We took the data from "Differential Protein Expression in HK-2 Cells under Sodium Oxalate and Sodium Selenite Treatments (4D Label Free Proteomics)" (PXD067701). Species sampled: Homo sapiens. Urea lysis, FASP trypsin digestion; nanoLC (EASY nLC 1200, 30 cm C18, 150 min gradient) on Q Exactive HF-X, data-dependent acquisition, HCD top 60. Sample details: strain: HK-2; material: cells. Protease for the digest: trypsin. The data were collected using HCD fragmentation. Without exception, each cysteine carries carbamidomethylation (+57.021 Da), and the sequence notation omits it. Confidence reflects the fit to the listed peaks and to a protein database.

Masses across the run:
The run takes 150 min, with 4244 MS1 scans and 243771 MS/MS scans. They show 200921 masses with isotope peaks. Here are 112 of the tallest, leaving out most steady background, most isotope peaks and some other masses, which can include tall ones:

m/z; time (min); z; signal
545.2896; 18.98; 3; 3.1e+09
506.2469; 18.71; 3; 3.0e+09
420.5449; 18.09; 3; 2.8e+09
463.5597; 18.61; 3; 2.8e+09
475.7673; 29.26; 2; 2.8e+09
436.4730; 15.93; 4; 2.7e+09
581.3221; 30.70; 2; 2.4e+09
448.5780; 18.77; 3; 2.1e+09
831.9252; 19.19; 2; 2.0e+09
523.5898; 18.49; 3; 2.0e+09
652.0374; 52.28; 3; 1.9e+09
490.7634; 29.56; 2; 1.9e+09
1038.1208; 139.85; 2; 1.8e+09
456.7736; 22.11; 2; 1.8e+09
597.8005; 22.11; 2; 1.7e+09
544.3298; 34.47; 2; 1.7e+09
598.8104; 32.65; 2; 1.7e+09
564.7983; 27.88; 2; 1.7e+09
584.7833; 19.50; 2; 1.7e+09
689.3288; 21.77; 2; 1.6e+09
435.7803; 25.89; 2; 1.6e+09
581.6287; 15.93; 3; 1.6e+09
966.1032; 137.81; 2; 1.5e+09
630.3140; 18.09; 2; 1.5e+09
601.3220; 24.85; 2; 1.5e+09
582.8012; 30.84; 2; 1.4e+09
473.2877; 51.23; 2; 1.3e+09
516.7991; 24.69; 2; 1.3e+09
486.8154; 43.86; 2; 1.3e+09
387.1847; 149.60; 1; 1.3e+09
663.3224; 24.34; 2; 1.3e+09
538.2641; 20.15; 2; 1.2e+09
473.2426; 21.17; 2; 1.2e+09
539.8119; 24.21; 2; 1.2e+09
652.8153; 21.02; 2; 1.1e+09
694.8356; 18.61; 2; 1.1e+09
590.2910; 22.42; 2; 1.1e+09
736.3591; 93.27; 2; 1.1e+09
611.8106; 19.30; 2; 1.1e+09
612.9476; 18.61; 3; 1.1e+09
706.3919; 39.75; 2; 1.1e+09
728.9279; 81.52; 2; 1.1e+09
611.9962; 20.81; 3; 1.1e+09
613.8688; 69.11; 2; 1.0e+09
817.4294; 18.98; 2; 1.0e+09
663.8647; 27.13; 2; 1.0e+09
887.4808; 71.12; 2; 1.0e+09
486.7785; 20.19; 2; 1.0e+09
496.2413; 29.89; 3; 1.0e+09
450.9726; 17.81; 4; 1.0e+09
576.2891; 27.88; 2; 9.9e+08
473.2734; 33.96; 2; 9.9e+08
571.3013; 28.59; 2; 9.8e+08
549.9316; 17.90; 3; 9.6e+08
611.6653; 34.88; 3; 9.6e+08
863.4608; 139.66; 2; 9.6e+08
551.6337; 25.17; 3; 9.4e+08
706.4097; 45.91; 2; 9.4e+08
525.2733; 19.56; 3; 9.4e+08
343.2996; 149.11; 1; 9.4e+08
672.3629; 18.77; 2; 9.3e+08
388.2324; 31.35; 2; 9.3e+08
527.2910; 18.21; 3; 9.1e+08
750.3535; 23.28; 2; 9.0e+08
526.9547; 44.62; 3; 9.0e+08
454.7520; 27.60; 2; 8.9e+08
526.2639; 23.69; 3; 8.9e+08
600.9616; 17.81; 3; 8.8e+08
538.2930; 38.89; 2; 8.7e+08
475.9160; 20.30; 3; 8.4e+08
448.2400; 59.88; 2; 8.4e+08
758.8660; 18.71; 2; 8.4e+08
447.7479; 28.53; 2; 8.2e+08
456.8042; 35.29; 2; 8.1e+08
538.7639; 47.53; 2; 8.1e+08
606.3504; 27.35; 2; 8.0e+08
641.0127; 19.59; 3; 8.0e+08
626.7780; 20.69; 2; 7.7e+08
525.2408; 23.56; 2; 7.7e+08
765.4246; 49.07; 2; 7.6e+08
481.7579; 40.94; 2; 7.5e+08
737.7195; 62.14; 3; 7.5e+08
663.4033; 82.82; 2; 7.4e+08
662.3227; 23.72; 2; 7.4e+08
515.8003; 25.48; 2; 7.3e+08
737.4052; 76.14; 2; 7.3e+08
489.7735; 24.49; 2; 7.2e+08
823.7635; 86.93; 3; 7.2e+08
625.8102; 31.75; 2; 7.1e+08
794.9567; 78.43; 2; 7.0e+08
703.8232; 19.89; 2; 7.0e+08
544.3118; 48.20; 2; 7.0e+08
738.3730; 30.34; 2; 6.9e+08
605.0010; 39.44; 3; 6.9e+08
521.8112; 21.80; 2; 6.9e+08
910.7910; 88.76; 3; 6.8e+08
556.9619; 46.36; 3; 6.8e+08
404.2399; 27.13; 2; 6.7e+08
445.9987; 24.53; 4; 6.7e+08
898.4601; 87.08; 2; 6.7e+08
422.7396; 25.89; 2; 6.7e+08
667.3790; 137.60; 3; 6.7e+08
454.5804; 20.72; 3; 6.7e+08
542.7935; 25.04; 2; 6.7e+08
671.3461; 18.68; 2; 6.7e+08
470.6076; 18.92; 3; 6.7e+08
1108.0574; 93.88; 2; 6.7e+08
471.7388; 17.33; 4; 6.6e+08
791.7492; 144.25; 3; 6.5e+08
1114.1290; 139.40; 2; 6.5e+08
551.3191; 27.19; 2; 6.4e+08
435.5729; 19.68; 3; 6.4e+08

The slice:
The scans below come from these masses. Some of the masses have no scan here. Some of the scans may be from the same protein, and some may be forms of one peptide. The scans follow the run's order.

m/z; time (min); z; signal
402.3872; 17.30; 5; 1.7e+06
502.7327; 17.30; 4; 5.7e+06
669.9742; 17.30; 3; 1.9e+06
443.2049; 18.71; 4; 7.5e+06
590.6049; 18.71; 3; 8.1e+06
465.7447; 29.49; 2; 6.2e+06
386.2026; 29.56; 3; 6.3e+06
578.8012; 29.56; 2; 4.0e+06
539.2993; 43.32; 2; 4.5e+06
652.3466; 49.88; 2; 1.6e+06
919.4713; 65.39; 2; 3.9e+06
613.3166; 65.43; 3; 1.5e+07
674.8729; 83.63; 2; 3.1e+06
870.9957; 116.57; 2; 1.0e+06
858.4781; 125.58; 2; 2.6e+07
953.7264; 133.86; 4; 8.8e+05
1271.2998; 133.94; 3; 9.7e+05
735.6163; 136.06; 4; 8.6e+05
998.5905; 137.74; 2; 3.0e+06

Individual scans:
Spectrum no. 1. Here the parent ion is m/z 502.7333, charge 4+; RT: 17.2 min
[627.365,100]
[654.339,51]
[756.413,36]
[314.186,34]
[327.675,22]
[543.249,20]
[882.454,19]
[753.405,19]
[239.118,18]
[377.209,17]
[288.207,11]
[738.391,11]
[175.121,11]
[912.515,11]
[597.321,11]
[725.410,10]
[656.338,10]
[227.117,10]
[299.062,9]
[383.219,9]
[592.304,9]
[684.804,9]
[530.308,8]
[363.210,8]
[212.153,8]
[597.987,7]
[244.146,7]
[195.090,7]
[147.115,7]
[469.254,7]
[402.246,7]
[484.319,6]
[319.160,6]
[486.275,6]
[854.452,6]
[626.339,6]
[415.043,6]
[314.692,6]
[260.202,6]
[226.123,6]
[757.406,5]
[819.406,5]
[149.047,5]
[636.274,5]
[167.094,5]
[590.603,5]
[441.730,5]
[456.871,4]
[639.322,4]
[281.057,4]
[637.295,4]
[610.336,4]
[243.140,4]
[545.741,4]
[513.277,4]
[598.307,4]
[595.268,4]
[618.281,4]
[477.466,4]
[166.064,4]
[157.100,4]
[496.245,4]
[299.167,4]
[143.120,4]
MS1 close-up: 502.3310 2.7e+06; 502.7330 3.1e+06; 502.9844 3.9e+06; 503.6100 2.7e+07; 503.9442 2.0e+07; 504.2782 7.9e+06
Match: THSGEKPYECYICHAR (90%)
Annotation: y1 = 175.121; y3 = 383.219; y4 = 543.249; y5 = 656.338; y6 = 819.406; y9++ = 636.274; y10++ = 684.804; y10+++ = 456.871; y14+++ = 590.603; y15++++ = 477.466; b2 = 239.118; y8-H2O++ = 545.741

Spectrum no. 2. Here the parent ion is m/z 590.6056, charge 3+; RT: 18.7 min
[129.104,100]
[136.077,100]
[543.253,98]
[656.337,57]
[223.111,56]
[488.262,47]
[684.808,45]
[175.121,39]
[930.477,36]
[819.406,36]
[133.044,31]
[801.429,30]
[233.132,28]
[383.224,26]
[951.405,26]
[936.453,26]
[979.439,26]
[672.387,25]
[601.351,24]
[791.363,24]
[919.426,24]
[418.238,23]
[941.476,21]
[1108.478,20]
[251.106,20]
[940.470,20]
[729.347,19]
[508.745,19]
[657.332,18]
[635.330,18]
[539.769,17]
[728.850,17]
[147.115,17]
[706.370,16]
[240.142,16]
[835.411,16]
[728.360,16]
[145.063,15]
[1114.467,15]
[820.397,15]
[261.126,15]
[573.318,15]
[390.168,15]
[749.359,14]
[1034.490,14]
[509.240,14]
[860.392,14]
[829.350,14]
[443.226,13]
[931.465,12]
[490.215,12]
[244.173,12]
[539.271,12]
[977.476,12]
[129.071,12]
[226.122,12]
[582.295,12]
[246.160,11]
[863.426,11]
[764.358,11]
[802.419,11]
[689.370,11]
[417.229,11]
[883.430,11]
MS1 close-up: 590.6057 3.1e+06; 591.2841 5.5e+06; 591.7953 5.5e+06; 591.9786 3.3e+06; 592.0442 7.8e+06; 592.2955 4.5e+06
Against scan 1, this peptide measures about 238.11 Da lighter. The peaks in common include that scan's y1, y3, y4, y5, y6 and y10++.
Match: SGEKPYECYICHAR (99%)
Annotation: y1 = 175.121; y2 = 246.160; y3 = 383.224; y4 = 543.253; y5 = 656.337; y6 = 819.406; y7 = 979.439; y7++ = 490.215; y8 = 1108.478; y10++ = 684.808; b2 = 145.063; b7 = 791.363; b8 = 951.405; b9 = 1114.467; immonium C(cam) = 133.044; immonium Y = 136.077

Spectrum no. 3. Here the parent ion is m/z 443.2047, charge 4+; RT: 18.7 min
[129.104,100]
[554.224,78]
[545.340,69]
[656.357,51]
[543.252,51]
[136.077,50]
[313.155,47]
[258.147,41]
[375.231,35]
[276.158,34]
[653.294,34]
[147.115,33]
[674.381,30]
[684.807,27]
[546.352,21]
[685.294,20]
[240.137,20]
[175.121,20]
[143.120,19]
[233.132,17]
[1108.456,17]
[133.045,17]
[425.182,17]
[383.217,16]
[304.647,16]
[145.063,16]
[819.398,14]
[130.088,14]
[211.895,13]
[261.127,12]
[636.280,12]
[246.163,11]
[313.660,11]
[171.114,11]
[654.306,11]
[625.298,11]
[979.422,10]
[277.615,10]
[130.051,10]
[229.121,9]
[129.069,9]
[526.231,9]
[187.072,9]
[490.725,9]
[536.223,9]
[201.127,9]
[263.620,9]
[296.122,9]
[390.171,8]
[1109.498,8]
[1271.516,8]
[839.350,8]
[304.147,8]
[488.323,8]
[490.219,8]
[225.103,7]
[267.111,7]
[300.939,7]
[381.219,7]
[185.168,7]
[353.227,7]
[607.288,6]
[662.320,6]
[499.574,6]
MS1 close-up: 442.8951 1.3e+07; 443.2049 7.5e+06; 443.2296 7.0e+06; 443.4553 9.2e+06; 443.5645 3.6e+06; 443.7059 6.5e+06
The same neutral mass as scan 2, in a different charge state and at about the same time. The peaks in common include that scan's y2, y3, y4, y6, y7, y7++, y8 and y10++.
Match: SGEKPYECYICHAR (99%)
Annotation: y1 = 175.121; y2 = 246.163; y3 = 383.217; y4 = 543.252; y6 = 819.398; y7 = 979.422; y7++ = 490.219; y8 = 1108.456; y9 = 1271.516; y9++ = 636.280; y10++ = 684.807; y11+++ = 499.574; b2 = 145.063; b6 = 662.320; y4-NH3 = 526.231; y4-NH3++ = 263.620; b11-H2O++ = 685.294; internal PYE = 390.171; immonium C(cam) = 133.045; immonium Y = 136.077; y7++ isotope = 490.725

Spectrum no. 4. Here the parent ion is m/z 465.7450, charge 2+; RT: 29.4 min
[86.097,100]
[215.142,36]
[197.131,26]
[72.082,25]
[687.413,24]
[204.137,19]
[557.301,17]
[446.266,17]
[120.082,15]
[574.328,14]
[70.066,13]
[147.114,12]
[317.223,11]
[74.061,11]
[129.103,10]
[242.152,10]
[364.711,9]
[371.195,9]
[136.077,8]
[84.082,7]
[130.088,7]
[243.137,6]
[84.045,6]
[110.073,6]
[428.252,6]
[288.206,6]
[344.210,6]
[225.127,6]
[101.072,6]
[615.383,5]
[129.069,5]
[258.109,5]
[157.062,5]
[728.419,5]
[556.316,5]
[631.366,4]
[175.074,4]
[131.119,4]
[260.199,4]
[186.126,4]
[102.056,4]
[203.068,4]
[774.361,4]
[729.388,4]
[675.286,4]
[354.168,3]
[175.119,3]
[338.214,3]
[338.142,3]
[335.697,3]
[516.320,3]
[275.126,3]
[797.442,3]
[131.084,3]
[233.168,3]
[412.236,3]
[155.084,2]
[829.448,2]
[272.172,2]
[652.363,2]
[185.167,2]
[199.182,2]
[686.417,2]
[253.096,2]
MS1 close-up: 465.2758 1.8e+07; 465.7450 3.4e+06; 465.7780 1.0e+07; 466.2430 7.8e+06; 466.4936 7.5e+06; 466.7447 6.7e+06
Match: SDPANWLK (45%)
Annotation: y1 = 147.114; y2 = 260.199; y5 = 631.366; y6 = 728.419; y6++ = 364.711; b2 = 203.068; y1-H2O = 129.103; y1-NH3 = 130.088; a2 = 175.074; immonium P = 70.066; immonium K-NH3 = 84.082; immonium L/I = 86.097

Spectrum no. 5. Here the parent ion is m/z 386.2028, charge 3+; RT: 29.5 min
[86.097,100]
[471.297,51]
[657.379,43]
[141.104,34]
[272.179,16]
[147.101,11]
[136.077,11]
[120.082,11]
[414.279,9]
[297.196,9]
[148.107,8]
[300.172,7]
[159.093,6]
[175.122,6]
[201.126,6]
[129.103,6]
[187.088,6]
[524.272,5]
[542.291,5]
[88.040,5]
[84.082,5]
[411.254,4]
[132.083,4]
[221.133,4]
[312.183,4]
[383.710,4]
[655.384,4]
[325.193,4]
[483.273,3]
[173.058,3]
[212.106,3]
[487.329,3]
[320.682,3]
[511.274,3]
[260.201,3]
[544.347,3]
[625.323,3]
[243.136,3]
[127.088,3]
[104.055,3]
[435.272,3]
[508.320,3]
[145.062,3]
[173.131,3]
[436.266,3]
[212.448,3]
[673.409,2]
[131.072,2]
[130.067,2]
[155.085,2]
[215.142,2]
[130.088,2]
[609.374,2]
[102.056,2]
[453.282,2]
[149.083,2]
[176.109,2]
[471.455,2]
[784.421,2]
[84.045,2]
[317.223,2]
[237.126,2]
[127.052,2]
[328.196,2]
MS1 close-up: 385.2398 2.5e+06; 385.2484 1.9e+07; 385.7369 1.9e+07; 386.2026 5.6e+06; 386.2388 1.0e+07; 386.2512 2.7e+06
Match: DGSLELMVHR (99%)
Annotation: y1 = 175.122; y2 = 312.183; y3 = 411.254; y4 = 542.291; y5 = 655.384; y5++ = 328.196; y6 = 784.421; b2 = 173.058; y6-H2O++ = 383.710; a1 = 88.040; a2 = 145.062; immonium E-H2O = 84.045; immonium L/I = 86.097; immonium E = 102.056; immonium M = 104.055

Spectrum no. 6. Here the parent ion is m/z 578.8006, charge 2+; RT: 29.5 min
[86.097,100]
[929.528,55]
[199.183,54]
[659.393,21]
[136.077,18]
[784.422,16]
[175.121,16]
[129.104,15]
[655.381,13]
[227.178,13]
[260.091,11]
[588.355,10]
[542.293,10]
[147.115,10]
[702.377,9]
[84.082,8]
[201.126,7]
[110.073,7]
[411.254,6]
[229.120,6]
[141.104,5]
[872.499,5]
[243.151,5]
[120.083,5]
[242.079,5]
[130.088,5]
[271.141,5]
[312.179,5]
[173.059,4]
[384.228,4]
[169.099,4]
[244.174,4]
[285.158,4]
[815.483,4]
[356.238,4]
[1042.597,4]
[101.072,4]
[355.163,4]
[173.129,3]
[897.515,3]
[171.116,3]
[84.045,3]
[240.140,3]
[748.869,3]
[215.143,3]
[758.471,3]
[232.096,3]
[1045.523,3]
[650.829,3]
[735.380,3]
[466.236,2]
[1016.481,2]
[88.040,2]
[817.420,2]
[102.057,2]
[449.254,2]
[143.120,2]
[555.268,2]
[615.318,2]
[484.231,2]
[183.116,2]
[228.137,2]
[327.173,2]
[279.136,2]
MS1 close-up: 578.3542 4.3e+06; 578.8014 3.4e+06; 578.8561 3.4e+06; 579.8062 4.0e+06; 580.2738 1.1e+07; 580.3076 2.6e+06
The same neutral mass as scan 5, at another charge and at about the same time. Recurring here: that scan's b2, y1, y2, y3, y4, y5 and y6.
Match: DGSLELMVHR (99%)
Annotation: y1 = 175.121; y2 = 312.179; y3 = 411.254; y4 = 542.293; y5 = 655.381; y6 = 784.422; y7 = 897.515; y7++ = 449.254; b2 = 173.059; b3 = 260.091; b3-H2O = 242.079; b4-H2O = 355.163; a1 = 88.040; a3 = 232.096; immonium E-H2O = 84.045; immonium L/I = 86.097; immonium E = 102.057; immonium H = 110.073

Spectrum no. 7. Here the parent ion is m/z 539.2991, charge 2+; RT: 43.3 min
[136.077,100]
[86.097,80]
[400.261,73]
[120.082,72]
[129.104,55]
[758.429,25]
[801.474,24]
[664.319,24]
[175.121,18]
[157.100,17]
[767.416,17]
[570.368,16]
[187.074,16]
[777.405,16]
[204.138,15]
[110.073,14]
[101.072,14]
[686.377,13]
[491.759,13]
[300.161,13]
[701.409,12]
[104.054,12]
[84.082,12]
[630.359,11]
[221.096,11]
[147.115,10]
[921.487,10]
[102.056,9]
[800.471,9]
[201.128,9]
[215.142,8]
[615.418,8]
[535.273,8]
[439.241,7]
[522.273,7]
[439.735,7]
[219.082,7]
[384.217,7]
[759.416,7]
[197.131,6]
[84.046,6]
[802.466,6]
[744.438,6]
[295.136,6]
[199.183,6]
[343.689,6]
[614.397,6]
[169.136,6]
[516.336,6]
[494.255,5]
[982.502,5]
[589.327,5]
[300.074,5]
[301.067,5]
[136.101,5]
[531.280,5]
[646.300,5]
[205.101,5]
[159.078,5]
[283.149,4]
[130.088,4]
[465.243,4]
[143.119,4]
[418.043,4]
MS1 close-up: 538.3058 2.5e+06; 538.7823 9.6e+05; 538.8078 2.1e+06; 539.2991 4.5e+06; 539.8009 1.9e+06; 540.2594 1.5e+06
Match: GVYGMGIPVGK (99%)
Annotation: y1 = 147.115; y2 = 204.138; y4 = 400.261; y6 = 570.368; y7 = 701.409; y8 = 758.429; y9 = 921.487; b2 = 157.100; y1-NH3 = 130.088; a2 = 129.104; internal PV-CO = 169.136; internal PV = 197.131; internal YG = 221.096; immonium K-NH3 = 84.082; immonium L/I = 86.097; immonium M = 104.054; immonium Y = 136.077

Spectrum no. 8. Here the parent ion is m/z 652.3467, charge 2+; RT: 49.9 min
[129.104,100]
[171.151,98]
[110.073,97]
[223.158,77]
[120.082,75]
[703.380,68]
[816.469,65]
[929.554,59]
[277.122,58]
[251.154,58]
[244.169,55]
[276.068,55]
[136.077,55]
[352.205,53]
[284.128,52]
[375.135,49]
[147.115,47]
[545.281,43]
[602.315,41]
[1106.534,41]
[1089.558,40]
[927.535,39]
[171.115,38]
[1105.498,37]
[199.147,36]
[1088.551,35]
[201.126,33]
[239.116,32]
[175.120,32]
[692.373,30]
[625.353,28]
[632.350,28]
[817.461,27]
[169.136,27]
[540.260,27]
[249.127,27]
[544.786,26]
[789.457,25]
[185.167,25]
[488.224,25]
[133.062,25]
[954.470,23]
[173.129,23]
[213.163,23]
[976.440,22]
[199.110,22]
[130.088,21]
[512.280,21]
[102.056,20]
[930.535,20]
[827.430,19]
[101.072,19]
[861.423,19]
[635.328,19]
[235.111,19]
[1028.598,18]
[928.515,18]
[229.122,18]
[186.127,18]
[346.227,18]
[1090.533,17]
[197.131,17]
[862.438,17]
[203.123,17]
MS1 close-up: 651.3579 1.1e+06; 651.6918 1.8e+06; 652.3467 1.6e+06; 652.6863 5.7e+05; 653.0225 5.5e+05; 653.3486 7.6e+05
Match: DCVLLATDVAAR (85%)
Annotation: y1 = 175.120; y6 = 632.350; y7 = 703.380; y8 = 816.469; y9 = 929.554; b2 = 276.068; b3 = 375.135; b4 = 488.224

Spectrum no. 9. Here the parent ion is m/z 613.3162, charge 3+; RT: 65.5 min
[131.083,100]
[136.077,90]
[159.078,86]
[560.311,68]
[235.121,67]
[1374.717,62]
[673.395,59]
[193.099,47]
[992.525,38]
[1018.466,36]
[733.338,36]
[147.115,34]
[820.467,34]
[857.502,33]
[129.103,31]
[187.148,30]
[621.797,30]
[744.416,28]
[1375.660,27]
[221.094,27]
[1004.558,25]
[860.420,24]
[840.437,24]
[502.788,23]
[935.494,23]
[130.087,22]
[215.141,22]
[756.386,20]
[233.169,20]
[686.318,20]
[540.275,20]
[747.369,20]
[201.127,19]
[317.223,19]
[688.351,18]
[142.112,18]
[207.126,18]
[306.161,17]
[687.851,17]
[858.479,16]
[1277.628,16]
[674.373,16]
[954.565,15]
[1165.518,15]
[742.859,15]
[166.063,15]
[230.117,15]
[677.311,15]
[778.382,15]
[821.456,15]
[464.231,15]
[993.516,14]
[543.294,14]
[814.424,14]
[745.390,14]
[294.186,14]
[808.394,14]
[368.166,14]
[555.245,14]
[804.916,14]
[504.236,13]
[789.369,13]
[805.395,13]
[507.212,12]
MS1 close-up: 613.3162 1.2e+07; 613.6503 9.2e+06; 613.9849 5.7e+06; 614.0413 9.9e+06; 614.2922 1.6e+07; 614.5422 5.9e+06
Match: SAAPHPGDIGDFINEGLK (99%)
Annotation: y1 = 147.115; y3 = 317.223; y5 = 560.311; y6 = 673.395; y7 = 820.467; y8 = 935.494; y9 = 992.525; y13 = 1374.717; y13++ = 687.851; y14++ = 756.386; y15++ = 804.916; y16++ = 840.437; b2 = 159.078; b3 = 230.117; b5 = 464.231; b8 = 733.338; b11 = 1018.466; y1-H2O = 129.103; y1-NH3 = 130.087; b14-NH3 = 1375.660; a2 = 131.083; internal PH-CO = 207.126; internal PH = 235.121; internal APH = 306.161; internal PGDIGD = 555.245; y13++ isotope = 688.351

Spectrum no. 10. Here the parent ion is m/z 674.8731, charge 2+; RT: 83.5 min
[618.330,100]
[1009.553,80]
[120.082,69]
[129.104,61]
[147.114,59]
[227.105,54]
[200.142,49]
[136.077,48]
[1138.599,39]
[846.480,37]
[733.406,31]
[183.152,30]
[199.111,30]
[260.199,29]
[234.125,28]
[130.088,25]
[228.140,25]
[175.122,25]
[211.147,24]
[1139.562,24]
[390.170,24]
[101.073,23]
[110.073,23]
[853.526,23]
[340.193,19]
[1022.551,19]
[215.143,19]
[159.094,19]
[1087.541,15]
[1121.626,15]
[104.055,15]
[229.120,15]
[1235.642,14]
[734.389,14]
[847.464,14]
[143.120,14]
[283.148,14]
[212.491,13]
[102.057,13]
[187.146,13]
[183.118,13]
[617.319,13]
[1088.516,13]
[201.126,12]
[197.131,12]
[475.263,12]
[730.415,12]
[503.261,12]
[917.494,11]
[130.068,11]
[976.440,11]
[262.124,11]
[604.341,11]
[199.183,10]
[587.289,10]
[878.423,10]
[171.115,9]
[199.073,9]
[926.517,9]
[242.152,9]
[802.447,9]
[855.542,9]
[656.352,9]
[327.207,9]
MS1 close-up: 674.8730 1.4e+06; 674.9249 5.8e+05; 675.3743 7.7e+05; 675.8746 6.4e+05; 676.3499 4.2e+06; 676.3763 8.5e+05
Match: LPEYLENMVIK (99%)
Annotation: y1 = 147.114; y2 = 260.199; y5 = 604.341; y6 = 733.406; y7 = 846.480; y8 = 1009.553; y9 = 1138.599; y10 = 1235.642; y10++ = 618.330; b2 = 211.147; b3 = 340.193; b4 = 503.261; y1-H2O = 129.104; y1-NH3 = 130.088; a2 = 183.152; a4 = 475.263; internal PEY = 390.170; immonium E = 102.057; immonium M = 104.055; immonium Y = 136.077

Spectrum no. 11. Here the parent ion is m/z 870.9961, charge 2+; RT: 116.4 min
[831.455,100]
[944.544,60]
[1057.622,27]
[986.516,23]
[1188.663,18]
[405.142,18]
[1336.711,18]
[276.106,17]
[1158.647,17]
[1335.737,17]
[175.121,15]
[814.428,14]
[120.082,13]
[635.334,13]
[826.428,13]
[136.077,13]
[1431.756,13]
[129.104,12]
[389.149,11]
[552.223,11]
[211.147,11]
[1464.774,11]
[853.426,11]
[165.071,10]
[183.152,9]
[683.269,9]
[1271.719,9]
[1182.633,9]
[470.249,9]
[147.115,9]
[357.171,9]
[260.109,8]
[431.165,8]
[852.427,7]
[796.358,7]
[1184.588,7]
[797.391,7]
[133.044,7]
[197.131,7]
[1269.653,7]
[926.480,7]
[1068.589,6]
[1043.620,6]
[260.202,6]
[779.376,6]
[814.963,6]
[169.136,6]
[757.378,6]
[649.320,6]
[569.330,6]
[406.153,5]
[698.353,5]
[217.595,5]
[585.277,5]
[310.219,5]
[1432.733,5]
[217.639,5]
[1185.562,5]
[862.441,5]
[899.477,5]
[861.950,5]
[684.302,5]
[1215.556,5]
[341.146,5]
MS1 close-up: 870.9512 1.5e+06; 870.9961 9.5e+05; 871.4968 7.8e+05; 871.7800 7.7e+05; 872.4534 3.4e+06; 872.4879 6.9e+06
Match: LPVCIDVGTDNIALLK (99%)
Annotation: y1 = 147.115; y2 = 260.202; y9 = 944.544; y10 = 1043.620; y11 = 1158.647; y12 = 1271.719; y13 = 1431.756; y15++ = 814.428; b2 = 211.147; b3 = 310.219; b4 = 470.249; b6 = 698.353; b11 = 1184.588; y1-H2O = 129.104; b14-NH3 = 1464.774; a2 = 183.152; internal CID = 389.149; internal PVCID = 585.277; immonium C(cam) = 133.044

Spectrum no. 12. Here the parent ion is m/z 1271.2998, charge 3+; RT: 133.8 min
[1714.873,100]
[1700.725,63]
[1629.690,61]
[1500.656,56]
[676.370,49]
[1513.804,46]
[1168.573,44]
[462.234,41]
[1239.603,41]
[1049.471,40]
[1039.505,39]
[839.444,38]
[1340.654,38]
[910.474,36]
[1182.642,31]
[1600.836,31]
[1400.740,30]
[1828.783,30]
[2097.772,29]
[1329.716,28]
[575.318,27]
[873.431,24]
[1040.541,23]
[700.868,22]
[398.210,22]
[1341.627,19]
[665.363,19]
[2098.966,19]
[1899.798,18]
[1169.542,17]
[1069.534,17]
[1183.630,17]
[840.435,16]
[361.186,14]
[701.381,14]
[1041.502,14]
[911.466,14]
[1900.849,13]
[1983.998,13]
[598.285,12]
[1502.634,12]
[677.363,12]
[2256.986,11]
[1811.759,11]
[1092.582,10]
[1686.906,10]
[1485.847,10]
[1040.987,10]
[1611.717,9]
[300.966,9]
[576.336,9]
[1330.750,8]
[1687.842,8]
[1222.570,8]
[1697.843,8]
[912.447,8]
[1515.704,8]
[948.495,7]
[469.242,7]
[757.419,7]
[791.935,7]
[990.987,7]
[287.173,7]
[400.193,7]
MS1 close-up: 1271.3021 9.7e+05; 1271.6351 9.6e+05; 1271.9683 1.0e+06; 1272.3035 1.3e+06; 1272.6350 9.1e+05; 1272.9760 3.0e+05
Match: AMASINERPVIFALSNPTAQAECTAEEAYTLTEGR (99%)
Annotation: y3 = 361.186; y4 = 462.234; y5 = 575.318; y6 = 676.370; y8 = 910.474; y9 = 1039.505; y11 = 1239.603; y12 = 1340.654; y13 = 1500.656; y14 = 1629.690; y15 = 1700.725; y16 = 1828.783; y19++ = 1049.471; b8 = 873.431; b10 = 1069.534; b11 = 1182.642; b12 = 1329.716; b12++ = 665.363; b13 = 1400.740; b13++ = 700.868; b14 = 1513.804; b14++ = 757.419; b15 = 1600.836; b16 = 1714.873; b19 = 1983.998; y11-NH3 = 1222.570; y14-H2O = 1611.717; y16-NH3 = 1811.759; b15-H2O++ = 791.935; b16-NH3 = 1697.843; b18-NH3++ = 948.495; a16 = 1686.906; internal NER = 400.193; internal PTAQA = 469.242; internal PTAQAE = 598.285

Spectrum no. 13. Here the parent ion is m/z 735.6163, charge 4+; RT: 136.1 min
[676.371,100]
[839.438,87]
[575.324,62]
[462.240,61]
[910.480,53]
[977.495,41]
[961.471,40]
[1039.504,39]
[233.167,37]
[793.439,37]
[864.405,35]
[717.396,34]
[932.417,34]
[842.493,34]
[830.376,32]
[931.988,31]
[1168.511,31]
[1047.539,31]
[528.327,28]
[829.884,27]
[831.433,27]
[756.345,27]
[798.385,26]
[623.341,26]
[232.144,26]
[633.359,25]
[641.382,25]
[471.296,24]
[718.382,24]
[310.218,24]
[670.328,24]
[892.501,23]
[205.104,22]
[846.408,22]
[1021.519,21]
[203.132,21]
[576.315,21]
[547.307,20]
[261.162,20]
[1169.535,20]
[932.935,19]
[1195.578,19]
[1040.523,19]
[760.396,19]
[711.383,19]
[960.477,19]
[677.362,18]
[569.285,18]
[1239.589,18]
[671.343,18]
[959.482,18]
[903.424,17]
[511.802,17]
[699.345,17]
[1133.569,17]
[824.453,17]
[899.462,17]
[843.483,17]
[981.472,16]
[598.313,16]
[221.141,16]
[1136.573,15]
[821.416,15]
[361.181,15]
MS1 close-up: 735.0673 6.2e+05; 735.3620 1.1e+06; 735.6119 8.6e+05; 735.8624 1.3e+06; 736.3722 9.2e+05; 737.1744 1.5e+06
Compared with scan 12, the neutral mass is about 872.44 Da lighter. Recurring here: that scan's y4, y5, y6, y8, y9 and y11.
Match: PVIFALSNPTAQAECTAEEAYTLTEGR (90%)
Annotation: y2 = 232.144; y4 = 462.240; y5 = 575.324; y6 = 676.371; y7 = 839.438; y8 = 910.480; y9 = 1039.504; y11 = 1239.589; b3 = 310.218; b5 = 528.327; b8 = 842.493; y7-H2O = 821.416; y9-H2O = 1021.519

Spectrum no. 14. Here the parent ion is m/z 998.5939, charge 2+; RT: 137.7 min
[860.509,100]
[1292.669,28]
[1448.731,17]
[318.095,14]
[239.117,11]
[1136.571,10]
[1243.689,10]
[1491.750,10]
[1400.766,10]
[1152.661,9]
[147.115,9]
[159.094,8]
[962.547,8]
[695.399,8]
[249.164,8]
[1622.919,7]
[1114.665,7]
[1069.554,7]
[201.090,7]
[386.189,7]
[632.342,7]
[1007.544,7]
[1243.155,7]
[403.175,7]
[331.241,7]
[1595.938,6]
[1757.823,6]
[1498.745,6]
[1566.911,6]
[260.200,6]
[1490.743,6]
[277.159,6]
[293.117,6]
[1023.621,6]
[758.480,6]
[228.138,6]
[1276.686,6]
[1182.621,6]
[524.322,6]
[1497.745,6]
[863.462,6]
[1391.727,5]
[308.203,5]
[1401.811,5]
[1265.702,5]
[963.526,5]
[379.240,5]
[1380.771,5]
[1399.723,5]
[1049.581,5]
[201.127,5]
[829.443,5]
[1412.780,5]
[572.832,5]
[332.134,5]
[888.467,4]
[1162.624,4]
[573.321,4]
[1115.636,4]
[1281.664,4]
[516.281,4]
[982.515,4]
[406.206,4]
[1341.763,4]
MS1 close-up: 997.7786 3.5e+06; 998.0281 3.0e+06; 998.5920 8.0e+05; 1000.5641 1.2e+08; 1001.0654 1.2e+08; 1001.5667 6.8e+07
Match: LYPPLANIQEVSINIAIK (90%)
Annotation: y1 = 147.115; y2 = 260.200; y3 = 331.241; y7 = 758.480; y10 = 1114.665; y12 = 1341.763; y15 = 1622.919; y16++ = 860.509; b2 = 277.159; a2 = 249.164; internal PPLA = 379.240

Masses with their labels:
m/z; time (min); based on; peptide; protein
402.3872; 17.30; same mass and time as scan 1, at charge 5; THSGEKPYECYICHAR; CTCF
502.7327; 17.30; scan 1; THSGEKPYECYICHAR; CTCF
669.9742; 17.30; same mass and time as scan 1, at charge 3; THSGEKPYECYICHAR; CTCF
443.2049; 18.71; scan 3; SGEKPYECYICHAR; CTCF
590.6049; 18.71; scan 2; SGEKPYECYICHAR; CTCF
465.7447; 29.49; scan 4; SDPANWLK (only a guess); CDH2, if the peptide is right
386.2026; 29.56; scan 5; DGSLELMVHR; MAN2B1
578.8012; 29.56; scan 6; DGSLELMVHR; MAN2B1
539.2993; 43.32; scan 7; GVYGMGIPVGK; ME2
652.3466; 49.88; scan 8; DCVLLATDVAAR; DDX24
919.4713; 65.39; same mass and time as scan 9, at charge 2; SAAPHPGDIGDFINEGLK; CDH2
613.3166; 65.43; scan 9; SAAPHPGDIGDFINEGLK; CDH2
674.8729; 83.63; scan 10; LPEYLENMVIK; THOC1
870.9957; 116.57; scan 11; LPVCIDVGTDNIALLK; ME2
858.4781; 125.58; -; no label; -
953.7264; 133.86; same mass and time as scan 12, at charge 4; AMASINERPVIFALSNPTAQAECTAEEAYTLTEGR; ME2
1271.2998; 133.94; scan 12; AMASINERPVIFALSNPTAQAECTAEEAYTLTEGR; ME2
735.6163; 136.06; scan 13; PVIFALSNPTAQAECTAEEAYTLTEGR; ME2
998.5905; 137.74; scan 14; LYPPLANIQEVSINIAIK; ME2

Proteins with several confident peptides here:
- Scans 1, 2 and 3: 2 peptides of Transcriptional repressor CTCF (CTCF, P49711). These scans cover residues 400-415 of its 727 residues.
- Scans 7, 11, 12, 13 and 14: 5 peptides of NAD-dependent malic enzyme, mitochondrial (ME2, P23368). These scans cover residues 173-183, 199-214, 406-440 and 512-529 of its 584 residues.